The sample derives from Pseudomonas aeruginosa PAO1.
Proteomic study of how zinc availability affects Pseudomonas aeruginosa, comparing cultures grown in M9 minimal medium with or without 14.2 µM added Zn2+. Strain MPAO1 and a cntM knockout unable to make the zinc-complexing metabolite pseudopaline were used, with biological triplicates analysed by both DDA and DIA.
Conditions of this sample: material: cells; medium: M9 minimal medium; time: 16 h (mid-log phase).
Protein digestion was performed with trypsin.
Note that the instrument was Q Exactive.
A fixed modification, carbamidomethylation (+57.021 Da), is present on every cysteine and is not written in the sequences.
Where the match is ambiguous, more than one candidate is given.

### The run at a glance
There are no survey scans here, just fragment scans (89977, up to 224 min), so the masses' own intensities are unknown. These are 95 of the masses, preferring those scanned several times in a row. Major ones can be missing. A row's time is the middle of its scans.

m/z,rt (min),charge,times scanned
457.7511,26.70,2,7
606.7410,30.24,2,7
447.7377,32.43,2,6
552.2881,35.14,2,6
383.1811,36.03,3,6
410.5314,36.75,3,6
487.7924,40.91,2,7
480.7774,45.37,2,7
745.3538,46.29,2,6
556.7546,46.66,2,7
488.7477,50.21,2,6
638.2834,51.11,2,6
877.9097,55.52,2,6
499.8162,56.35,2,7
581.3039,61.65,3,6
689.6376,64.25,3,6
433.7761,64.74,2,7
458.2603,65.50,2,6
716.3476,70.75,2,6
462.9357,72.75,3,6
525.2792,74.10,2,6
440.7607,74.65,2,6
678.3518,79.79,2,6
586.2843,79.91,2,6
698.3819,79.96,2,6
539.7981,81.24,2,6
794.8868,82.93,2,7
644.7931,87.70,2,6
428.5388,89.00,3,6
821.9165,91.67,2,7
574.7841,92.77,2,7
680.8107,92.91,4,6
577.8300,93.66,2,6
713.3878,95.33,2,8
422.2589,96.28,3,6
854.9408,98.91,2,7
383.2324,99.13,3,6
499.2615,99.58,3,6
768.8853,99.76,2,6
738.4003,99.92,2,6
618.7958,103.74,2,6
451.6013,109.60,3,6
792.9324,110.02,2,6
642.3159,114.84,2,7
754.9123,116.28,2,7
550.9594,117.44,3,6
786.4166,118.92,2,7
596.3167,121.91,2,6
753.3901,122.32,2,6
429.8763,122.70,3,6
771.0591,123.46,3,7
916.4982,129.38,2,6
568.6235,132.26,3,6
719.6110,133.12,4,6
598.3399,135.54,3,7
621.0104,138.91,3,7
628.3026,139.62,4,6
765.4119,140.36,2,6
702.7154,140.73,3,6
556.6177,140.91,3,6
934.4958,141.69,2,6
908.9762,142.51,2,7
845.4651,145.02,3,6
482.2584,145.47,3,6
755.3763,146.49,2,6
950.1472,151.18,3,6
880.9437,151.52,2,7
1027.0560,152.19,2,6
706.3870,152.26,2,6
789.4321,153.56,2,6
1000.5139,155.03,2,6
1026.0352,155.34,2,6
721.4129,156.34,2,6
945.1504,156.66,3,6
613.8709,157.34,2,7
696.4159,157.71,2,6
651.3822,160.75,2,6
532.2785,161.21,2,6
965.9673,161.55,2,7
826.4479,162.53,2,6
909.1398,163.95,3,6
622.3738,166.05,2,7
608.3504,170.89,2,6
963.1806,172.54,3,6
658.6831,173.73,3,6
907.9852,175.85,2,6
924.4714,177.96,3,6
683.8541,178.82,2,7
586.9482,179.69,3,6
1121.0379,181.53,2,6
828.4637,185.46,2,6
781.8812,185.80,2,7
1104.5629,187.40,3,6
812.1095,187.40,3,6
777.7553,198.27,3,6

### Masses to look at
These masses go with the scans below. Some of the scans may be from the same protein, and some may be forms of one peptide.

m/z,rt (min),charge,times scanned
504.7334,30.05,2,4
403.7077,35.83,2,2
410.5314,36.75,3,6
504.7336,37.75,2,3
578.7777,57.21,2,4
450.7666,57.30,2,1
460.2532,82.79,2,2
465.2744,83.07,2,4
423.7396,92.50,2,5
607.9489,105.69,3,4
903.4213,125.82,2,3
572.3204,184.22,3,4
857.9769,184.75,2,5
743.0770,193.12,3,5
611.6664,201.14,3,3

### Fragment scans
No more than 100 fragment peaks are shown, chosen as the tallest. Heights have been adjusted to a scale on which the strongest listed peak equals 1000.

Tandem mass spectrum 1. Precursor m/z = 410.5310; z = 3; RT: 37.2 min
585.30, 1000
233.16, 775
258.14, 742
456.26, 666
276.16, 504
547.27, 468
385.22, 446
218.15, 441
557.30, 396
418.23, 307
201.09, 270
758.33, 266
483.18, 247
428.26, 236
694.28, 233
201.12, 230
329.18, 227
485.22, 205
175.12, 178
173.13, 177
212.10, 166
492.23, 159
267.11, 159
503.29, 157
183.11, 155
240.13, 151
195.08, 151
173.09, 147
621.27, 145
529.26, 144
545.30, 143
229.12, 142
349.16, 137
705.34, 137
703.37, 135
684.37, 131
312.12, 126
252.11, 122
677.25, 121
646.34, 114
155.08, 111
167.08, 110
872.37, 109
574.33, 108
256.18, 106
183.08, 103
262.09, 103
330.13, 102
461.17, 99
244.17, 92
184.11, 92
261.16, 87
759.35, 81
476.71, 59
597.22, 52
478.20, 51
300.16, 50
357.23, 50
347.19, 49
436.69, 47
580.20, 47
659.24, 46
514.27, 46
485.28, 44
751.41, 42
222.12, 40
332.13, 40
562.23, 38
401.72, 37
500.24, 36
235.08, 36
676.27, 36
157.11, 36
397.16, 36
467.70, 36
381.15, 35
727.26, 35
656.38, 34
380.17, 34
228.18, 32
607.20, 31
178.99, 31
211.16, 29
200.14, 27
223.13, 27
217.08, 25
Ions assigned:
a2: 233.16
y2-H2O: 258.14
y2: 276.16
y6: 758.33
internal-HETD: 483.18
internal-PNHETD: 694.28
y8++: 485.22
y4: 492.23
y5: 621.27
internal-PNH: 349.16
y7: 872.37
b2: 261.16
y8-NH3++: 476.71
internal-PNHE: 478.20
y7++: 436.69
internal-NHE: 381.15
Putative peptide: LFPNHETDEK
Confidence: 99%
Apparently also in the isolation window: RVEAEVEAEAK/3 at m/z 410.88, with y2 218.15, b2 256.18, y3 347.19, b3 385.22, y4 418.23, b4 456.26, y5 547.27, b5 585.30, y6 646.34, b6 684.37

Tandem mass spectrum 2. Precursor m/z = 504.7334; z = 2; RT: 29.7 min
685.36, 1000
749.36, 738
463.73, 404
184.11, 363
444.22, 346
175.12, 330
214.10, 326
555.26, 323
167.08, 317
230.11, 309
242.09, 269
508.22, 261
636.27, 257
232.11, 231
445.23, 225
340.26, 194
Ions assigned:
y6-CH4SO: 685.36
y6: 749.36
y4-CH4SO: 444.22
y1: 175.12
b2-H2O: 242.09
y4: 508.22
y5: 636.27
a2: 232.11
Putative peptide: QMLQEM[Oxidation]GR
Confidence: 99%

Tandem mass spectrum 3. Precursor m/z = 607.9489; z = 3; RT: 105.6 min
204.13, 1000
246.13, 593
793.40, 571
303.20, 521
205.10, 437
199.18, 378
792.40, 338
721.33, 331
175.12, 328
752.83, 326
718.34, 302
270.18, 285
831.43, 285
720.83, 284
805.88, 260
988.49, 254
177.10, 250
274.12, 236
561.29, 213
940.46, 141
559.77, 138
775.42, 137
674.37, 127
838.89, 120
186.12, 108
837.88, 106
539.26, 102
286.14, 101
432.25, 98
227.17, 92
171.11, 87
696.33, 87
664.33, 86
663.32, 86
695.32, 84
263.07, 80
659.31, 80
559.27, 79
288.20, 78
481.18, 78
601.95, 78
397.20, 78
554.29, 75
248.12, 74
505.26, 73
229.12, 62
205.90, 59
Ions assigned:
y2: 204.13
y3: 303.20
b2: 205.10
y13-CH4SO++ iso1: 721.33
y13++: 752.83
y13-CH4SO++: 720.83
y15-CH4SO++: 805.88
a2: 177.10
y5: 561.29
y7: 775.42
y6: 674.37
y2-H2O: 186.12
y15++: 837.88
internal-GID: 286.14
y4: 432.25
y12-CH4SO++: 663.32
y12++: 695.32
precursor-H2O+++: 601.95
Putative peptide: FGIDM[Oxidation]NTDHTLEEVGK
Confidence: 99%

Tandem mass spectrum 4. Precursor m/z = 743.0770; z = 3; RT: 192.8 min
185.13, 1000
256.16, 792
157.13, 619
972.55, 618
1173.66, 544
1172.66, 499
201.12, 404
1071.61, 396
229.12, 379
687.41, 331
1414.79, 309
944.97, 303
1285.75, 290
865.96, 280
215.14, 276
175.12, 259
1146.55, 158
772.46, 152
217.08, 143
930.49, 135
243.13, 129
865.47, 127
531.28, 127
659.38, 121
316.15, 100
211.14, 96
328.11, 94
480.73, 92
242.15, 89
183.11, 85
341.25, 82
Ions assigned:
b2: 185.13
b3: 256.16
a2: 157.13
y8: 972.55
y10 iso1: 1173.66
y10: 1172.66
internal-TV: 201.12
y9: 1071.61
internal-EV: 229.12
y12: 1414.79
y11: 1285.75
internal-LT: 215.14
y1: 175.12
y6: 772.46
internal-ES: 217.08
internal-LE: 243.13
y15++: 865.47
y4: 531.28
y5: 659.38
internal-SEV: 316.15
internal-TV-H2O: 183.11
Putative peptide: LAALESEVELTVAEIKEINR
Confidence: 99%

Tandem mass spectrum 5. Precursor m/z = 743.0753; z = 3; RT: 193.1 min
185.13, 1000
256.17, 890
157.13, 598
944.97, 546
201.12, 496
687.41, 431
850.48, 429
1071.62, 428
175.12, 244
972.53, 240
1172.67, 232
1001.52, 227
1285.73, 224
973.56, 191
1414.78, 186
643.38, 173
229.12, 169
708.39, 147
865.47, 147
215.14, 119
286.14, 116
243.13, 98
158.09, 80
The same precursor as scan 4 and at about the same time. The peaks in common include that scan's b3, y1, y8, y9, y10, y11, y12 and y15++.
Ions assigned:
b2: 185.13
b3: 256.17
a2: 157.13
internal-TV: 201.12
y9: 1071.62
y1: 175.12
y8: 972.53
y10: 1172.67
y11: 1285.73
y12: 1414.78
y11++: 643.38
internal-EV: 229.12
y15++: 865.47
internal-LT: 215.14
y1-NH3: 158.09
Putative peptide: LAALESEVELTVAEIKEINR
Confidence: 90%

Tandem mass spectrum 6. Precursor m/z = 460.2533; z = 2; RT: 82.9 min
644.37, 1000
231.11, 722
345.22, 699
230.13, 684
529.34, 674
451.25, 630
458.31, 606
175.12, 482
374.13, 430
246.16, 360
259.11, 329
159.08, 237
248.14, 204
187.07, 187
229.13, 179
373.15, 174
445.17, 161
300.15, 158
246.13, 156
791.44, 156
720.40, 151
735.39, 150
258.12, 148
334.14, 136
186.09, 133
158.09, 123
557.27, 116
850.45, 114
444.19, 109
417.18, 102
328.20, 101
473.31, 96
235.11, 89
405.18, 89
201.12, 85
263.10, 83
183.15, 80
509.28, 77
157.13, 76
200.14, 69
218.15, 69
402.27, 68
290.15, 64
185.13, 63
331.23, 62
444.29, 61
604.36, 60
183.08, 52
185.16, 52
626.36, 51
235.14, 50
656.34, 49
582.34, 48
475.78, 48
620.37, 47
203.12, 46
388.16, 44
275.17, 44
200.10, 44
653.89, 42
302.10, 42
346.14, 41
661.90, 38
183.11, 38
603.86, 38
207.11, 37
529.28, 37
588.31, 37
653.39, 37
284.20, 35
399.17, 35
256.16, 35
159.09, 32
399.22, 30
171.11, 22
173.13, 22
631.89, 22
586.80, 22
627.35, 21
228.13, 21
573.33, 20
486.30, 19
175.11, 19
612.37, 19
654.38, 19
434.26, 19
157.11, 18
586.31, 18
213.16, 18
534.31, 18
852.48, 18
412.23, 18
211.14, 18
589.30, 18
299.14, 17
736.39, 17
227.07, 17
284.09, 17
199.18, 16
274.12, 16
Ions assigned:
y6: 644.37
y3: 345.22
y5: 529.34
precursor-H2O++: 451.25
y4: 458.31
y1: 175.12
b3-NH3: 374.13
y2: 246.16
b2-NH3: 259.11
a2: 248.14
y2-NH3: 229.13
b3-H2O: 373.15
b4-NH3: 445.17
internal-DAL: 300.15
y7: 791.44
b2-H2O: 258.12
internal-FDA: 334.14
y1-NH3: 158.09
b5-H2O: 557.27
b4-H2O: 444.19
y3-NH3: 328.20
internal-FD-CO: 235.11
internal-FD: 263.10
internal-AL-CO: 157.13
internal-AL: 185.13
internal-LV-CO: 185.16
y6-H2O: 626.36
b6-H2O: 656.34
internal-ALV: 284.20
internal-DALV: 399.22
internal-VA: 171.11
y6-NH3: 627.35
y1-H2O: 157.11
internal-LV: 213.16
Putative peptide: QFDALVAR
Confidence: 99%
Apparently also in the isolation window: GEDFAALAK/2 at m/z 461.24, with b2 187.07, y2 218.15, b3 302.10, y3 331.23, y4 402.27, y5 473.31, y6 620.37

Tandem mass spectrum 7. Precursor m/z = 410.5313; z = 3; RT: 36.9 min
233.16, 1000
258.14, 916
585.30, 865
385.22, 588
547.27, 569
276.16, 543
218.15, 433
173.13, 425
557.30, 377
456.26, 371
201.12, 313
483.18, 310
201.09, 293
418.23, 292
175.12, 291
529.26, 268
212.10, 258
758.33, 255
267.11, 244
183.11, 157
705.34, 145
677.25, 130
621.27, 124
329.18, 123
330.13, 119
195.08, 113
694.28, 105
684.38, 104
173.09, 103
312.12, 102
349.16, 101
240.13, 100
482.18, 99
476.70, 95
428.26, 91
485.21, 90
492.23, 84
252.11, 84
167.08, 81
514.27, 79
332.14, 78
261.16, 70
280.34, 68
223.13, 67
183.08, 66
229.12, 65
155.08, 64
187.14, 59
The same precursor as scan 1 and at about the same time. The peaks in common include that scan's b2, y2, y4, y5, y6 and y8++.
Ions assigned:
a2: 233.16
y2-H2O: 258.14
y2: 276.16
internal-HETD: 483.18
y6: 758.33
y5: 621.27
internal-PNHETD: 694.28
internal-PNH: 349.16
y8-NH3++: 476.70
y8++: 485.21
y4: 492.23
b2: 261.16
Putative peptide: LFPNHETDEK
Confidence: 99%
Apparently also in the isolation window: RVEAEVEAEAK/3 at m/z 410.88, with y2 218.15, b3 385.22, y4 418.23, b4 456.26, y5 547.27, b5 585.30

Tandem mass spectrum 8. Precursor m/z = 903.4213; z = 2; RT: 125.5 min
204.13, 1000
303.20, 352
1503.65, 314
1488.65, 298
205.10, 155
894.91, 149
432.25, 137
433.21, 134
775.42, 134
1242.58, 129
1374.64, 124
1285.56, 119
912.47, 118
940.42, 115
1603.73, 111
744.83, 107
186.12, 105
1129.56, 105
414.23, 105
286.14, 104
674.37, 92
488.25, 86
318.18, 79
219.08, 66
Relative to scan 3, this peptide measures about 16.00 Da lighter. The peaks in common include that scan's b2, y2, y3, y4, y6 and y7. Shifted by that mass, divided by the ion's charge: scan 3's y13++ to 744.83.
Ions assigned:
y2: 204.13
y3: 303.20
b13: 1503.65
y13: 1488.65
b2: 205.10
precursor-NH3++: 894.91
y4: 432.25
b4: 433.21
y7: 775.42
y11: 1242.58
y8: 912.47
y13++: 744.83
y2-H2O: 186.12
y4-H2O: 414.23
internal-GID: 286.14
y6: 674.37
b3: 318.18
Putative peptide: FGIDMNTDHTLEEVGK
Confidence: 99%

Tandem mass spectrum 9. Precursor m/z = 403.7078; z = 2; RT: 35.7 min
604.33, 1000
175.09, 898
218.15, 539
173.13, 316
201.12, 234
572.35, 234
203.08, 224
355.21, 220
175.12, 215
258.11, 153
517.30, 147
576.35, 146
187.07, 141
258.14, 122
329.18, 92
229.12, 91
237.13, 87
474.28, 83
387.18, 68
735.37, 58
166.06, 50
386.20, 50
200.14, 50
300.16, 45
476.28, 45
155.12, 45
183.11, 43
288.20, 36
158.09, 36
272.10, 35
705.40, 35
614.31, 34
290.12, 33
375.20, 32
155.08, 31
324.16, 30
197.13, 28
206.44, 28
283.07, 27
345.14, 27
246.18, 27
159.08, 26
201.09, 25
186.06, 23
Ions assigned:
y6: 604.33
a2: 175.09
y2: 218.15
y2-NH3: 201.12
b2: 203.08
internal-GEA: 258.11
y5: 517.30
internal-GE: 187.07
internal-SIG: 258.14
y3-H2O: 329.18
y4-NH3: 387.18
y7: 735.37
y4-H2O: 386.20
y2-H2O: 200.14
internal-IGE: 300.16
b3-H2O: 272.10
b3: 290.12
internal-GE-CO: 159.08
internal-EA: 201.09
Putative peptide: AMSIGEAK
Confidence: 98%

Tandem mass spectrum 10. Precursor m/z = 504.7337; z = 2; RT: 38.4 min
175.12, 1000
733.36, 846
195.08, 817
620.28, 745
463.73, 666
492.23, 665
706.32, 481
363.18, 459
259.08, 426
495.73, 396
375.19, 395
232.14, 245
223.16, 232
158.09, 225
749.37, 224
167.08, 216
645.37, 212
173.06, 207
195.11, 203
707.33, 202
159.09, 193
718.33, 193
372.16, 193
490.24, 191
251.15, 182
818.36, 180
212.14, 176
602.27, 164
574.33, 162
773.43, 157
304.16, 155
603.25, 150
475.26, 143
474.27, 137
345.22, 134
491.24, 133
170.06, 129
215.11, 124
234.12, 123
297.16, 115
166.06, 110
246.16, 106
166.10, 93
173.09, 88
Ions assigned:
y1: 175.12
y6: 733.36
y5: 620.28
y4: 492.23
y3: 363.18
b2-NH3: 259.08
precursor-H2O++: 495.73
y2: 232.14
y1-NH3: 158.09
b3-NH3: 372.16
y5-H2O: 602.27
y5-NH3: 603.25
y2-NH3: 215.11
Putative peptide: QM[Oxidation]LQEMGR
Confidence: 99%

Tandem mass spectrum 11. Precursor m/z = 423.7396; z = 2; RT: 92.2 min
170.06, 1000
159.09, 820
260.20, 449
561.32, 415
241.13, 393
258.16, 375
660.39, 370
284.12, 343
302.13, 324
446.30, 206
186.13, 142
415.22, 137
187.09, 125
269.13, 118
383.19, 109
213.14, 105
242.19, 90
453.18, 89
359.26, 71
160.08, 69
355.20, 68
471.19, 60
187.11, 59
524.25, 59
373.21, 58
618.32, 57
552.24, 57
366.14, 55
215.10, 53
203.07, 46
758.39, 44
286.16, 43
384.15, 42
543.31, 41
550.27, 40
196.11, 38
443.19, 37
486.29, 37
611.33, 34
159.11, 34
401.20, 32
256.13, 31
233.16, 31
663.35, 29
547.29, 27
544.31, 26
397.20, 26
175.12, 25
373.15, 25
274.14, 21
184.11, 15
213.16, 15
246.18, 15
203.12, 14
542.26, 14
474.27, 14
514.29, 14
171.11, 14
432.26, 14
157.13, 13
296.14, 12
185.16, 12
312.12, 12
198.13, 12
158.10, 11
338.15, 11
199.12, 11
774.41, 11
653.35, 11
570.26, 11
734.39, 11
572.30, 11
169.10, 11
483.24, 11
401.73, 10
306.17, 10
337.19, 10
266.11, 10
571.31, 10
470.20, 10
Ions assigned:
W immonium: 159.09
y2: 260.20
y5: 561.32
a2: 258.16
y6: 660.39
internal-VDS-H2O: 284.12
internal-VDS: 302.13
y4: 446.30
precursor-NH3++: 415.22
y2-H2O: 242.19
y3: 359.26
internal-SV: 187.11
internal-VD: 215.10
internal-DS: 203.07
b2: 286.16
y5-H2O: 543.31
internal-SV-CO: 159.11
internal-VL: 213.16
internal-VL-CO: 185.16
internal-SV-H2O: 169.10
b4-H2O: 470.20
Putative peptide: WVDSVLK
Confidence: 99%

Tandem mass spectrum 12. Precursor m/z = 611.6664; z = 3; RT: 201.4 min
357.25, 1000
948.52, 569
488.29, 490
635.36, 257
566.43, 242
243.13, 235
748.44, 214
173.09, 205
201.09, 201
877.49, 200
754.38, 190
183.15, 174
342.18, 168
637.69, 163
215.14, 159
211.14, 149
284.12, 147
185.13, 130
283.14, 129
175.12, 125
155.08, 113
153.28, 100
Ions assigned:
y3: 357.25
y8: 948.52
y4: 488.29
y5: 635.36
internal-EL: 243.13
y6: 748.44
internal-AT: 173.09
internal-AE: 201.09
y7: 877.49
b8-H2O: 754.38
internal-PI-CO: 183.15
internal-LT: 215.14
internal-PI: 211.14
b3-NH3: 284.12
internal-LA: 185.13
b3-H2O: 283.14
internal-AT-H2O: 155.08
Putative peptide: QATAELTGLAELFMPIK
Confidence: 90%

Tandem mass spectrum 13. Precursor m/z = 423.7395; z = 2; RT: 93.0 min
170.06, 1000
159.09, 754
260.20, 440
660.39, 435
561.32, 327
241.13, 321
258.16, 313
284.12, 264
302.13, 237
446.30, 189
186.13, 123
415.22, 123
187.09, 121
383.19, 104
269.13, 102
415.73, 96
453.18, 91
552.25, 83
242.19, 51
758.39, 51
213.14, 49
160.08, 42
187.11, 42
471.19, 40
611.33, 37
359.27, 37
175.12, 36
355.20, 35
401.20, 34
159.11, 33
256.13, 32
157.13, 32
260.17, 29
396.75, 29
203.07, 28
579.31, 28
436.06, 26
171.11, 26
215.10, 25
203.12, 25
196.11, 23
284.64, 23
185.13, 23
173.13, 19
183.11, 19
Same precursor as scan 11. The peaks in common include that scan's y2, y3, y4, y5 and y6.
Ions assigned:
W immonium: 159.09
y2: 260.20
y6: 660.39
y5: 561.32
a2: 258.16
internal-VDS-H2O: 284.12
internal-VDS: 302.13
y4: 446.30
precursor-NH3++: 415.22
y2-H2O: 242.19
internal-SV: 187.11
y3: 359.27
internal-VDSV: 401.20
internal-SV-CO: 159.11
internal-DS: 203.07
internal-VD: 215.10
Putative peptide: WVDSVLK
Confidence: 99%

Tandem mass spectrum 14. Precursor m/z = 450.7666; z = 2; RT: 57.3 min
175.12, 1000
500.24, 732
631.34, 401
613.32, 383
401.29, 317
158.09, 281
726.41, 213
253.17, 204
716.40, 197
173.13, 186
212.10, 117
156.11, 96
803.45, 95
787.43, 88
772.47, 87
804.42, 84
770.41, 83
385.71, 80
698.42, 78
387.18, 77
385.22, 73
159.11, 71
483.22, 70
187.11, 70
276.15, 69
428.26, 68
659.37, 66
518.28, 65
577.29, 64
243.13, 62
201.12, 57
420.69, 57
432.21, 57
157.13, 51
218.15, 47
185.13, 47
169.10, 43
Ions assigned:
y1: 175.12
b4: 500.24
y5: 631.34
b5: 613.32
y3: 401.29
y1-NH3: 158.09
b6: 726.41
b2-NH3: 253.17
y6-NH3: 770.41
y6-NH3++: 385.71
a6: 698.42
b3: 385.22
b4-NH3: 483.22
Putative peptide: LRDDILR
Confidence: 99%

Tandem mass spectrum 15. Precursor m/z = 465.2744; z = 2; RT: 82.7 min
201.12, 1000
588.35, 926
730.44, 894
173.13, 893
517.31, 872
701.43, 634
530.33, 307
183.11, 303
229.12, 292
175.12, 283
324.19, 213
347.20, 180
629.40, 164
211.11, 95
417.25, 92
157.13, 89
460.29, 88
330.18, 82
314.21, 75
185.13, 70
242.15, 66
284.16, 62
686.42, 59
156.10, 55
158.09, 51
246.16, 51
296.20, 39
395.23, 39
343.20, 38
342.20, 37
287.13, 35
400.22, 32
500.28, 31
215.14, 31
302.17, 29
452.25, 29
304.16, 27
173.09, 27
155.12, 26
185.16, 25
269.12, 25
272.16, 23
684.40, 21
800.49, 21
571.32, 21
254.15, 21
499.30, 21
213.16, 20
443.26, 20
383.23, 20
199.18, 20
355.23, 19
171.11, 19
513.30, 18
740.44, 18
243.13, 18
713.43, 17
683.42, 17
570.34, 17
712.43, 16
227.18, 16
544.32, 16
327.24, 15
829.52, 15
Ions assigned:
a2: 201.12
y6: 588.35
y5: 517.31
y7: 701.43
b2: 229.12
y1: 175.12
b3-H2O: 324.19
y3: 347.20
b2-H2O: 211.11
internal-LA-CO: 157.13
y4: 460.29
y3-NH3: 330.18
a3: 314.21
internal-LA: 185.13
internal-LAG: 242.15
y1-NH3: 158.09
y2: 246.16
b4-H2O: 395.23
internal-AGLT: 343.20
b3: 342.20
y5-NH3: 500.28
internal-LT: 215.14
b5-H2O: 452.25
internal-TA: 173.09
internal-VL-CO: 185.16
internal-GLT: 272.16
y8: 800.49
y6-NH3: 571.32
internal-GLT-H2O: 254.15
y5-H2O: 499.30
internal-VL: 213.16
y4-NH3: 443.26
internal-LAGL: 355.23
internal-GL: 171.11
y7-H2O: 683.42
y6-H2O: 570.34
Putative peptide: EVLAGLTAR
Confidence: 99%
Apparently also in the isolation window: TVTVLIER/2 at m/z 465.78, with b3 302.17, y2 304.16, y3 417.25, y4 530.33, y5 629.40, y6 730.44, y7 829.52

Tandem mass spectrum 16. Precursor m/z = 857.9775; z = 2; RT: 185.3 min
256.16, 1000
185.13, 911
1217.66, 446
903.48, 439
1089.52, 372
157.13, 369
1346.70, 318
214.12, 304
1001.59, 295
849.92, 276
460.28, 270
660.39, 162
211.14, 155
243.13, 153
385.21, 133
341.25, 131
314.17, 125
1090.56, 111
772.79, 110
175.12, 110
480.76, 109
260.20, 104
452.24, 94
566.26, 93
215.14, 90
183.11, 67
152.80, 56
Compared with scan 5, this peptide measures about 512.26 Da lighter. The peaks in common include that scan's b2 and b3. Shifted by that mass: that scan's y8 to 460.28 (y4 here), y10 to 660.39 (y6 here).
Ions assigned:
b3: 256.16
b2: 185.13
y11: 1217.66
a2: 157.13
y12: 1346.70
y9: 1001.59
y4: 460.28
y6: 660.39
internal-LE: 243.13
internal-AALE: 385.21
internal-ALE: 314.17
y2: 260.20
internal-LT: 215.14
Putative peptide: LAALESEVELTVAEIK
Confidence: 99%

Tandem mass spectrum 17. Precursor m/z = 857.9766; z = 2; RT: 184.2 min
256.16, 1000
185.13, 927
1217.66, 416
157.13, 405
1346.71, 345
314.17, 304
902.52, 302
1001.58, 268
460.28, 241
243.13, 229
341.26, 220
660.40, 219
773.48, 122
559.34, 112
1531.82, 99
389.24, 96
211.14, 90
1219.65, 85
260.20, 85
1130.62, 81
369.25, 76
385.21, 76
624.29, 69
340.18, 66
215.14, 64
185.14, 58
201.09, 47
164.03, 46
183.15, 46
The same precursor as scan 16. Recurring here: that scan's b2, b3, y2, y4, y6, y9, y11 and y12.
Ions assigned:
b3: 256.16
b2: 185.13
y11: 1217.66
a2: 157.13
y12: 1346.71
internal-ALE: 314.17
y8: 902.52
y9: 1001.58
y4: 460.28
internal-LE: 243.13
a4: 341.26
y6: 660.40
y7: 773.48
y5: 559.34
y3: 389.24
y2: 260.20
y10: 1130.62
b4: 369.25
internal-AALE: 385.21
internal-LT: 215.14
internal-AE: 201.09
Putative peptide: LAALESEVELTVAEIK
Confidence: 99%

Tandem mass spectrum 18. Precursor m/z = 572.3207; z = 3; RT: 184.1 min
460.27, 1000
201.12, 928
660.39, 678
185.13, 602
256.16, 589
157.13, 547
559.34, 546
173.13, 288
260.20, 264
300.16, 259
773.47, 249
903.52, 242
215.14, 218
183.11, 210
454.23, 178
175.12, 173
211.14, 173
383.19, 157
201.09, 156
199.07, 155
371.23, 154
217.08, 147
The same neutral mass as scan 16, at another charge. The peaks in common include that scan's b2, b3, y2, y4 and y6.
Ions assigned:
y4: 460.27
internal-TV: 201.12
y6: 660.39
b2: 185.13
b3: 256.16
a2: 157.13
y5: 559.34
internal-TV-CO: 173.13
y2: 260.20
internal-VAE: 300.16
y7: 773.47
internal-LT: 215.14
internal-TV-H2O: 183.11
internal-AE: 201.09
internal-ES-H2O: 199.07
y3-H2O: 371.23
internal-ES: 217.08
Putative peptide: LAALESEVELTVAEIK
Confidence: 90%

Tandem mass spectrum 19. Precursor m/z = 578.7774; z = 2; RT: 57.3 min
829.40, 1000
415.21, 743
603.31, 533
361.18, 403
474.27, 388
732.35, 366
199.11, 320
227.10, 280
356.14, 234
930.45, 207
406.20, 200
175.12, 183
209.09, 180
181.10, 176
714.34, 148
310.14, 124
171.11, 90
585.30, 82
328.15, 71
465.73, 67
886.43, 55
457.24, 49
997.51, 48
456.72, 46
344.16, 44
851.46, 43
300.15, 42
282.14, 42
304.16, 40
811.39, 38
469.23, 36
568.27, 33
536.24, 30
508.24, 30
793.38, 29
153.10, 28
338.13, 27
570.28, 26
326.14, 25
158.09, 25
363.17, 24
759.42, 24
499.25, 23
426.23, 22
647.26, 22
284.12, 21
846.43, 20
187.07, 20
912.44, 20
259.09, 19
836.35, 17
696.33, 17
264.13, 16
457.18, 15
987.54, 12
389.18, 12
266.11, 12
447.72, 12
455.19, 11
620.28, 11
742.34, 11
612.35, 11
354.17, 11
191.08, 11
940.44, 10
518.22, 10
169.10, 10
Ions assigned:
y7: 829.40
y7++: 415.21
y5: 603.31
y3: 361.18
y4: 474.27
y6: 732.35
a2: 199.11
b2: 227.10
internal-PEE: 356.14
y8: 930.45
y7-H2O++: 406.20
y1: 175.12
b2-H2O: 209.09
y6-H2O: 714.34
b3-H2O: 310.14
internal-LG: 171.11
y5-H2O: 585.30
b3: 328.15
y8++: 465.73
y4-NH3: 457.24
y8-H2O++: 456.72
y3-NH3: 344.16
a3: 300.15
y2: 304.16
y7-H2O: 811.39
internal-PEEL: 469.23
b5-H2O: 536.24
internal-PEE-H2O: 338.13
y1-NH3: 158.09
internal-GE: 187.07
y8-H2O: 912.44
internal-EE: 259.09
Putative peptide: EPTPEELGER
Confidence: 99%

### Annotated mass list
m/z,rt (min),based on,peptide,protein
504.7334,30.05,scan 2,QMLQEM[Oxidation]GR,rpoD
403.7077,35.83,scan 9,AMSIGEAK,rpoD
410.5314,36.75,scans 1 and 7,LFPNHETDEK,rpoD
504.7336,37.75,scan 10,QM[Oxidation]LQEMGR,rpoD
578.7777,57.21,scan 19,EPTPEELGER,rpoD
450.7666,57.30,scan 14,LRDDILR,rpoD
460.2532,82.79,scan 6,QFDALVAR,rpoD
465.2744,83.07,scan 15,EVLAGLTAR,rpoD
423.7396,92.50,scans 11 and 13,WVDSVLK,rpoD
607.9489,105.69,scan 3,FGIDM[Oxidation]NTDHTLEEVGK,rpoD
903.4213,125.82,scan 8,FGIDMNTDHTLEEVGK,rpoD
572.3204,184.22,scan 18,LAALESEVELTVAEIK,rpoD
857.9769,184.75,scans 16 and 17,LAALESEVELTVAEIK,rpoD
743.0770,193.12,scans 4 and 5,LAALESEVELTVAEIKEINR,rpoD
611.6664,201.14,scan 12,QATAELTGLAELFMPIK,rpoD

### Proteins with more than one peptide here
- Scans 1, 2, 3, 4, 5, 6, 7, 8, 9, 10, 11, 12, 13, 14, 15, 16, 17, 18 and 19: 12 peptides of RNA polymerase sigma factor RpoD (rpoD, P26480). These scans cover residues 248-264, 269-276, 309-325, 337-343, 348-375, 473-490, 550-558 and 567-582 of its 617 residues.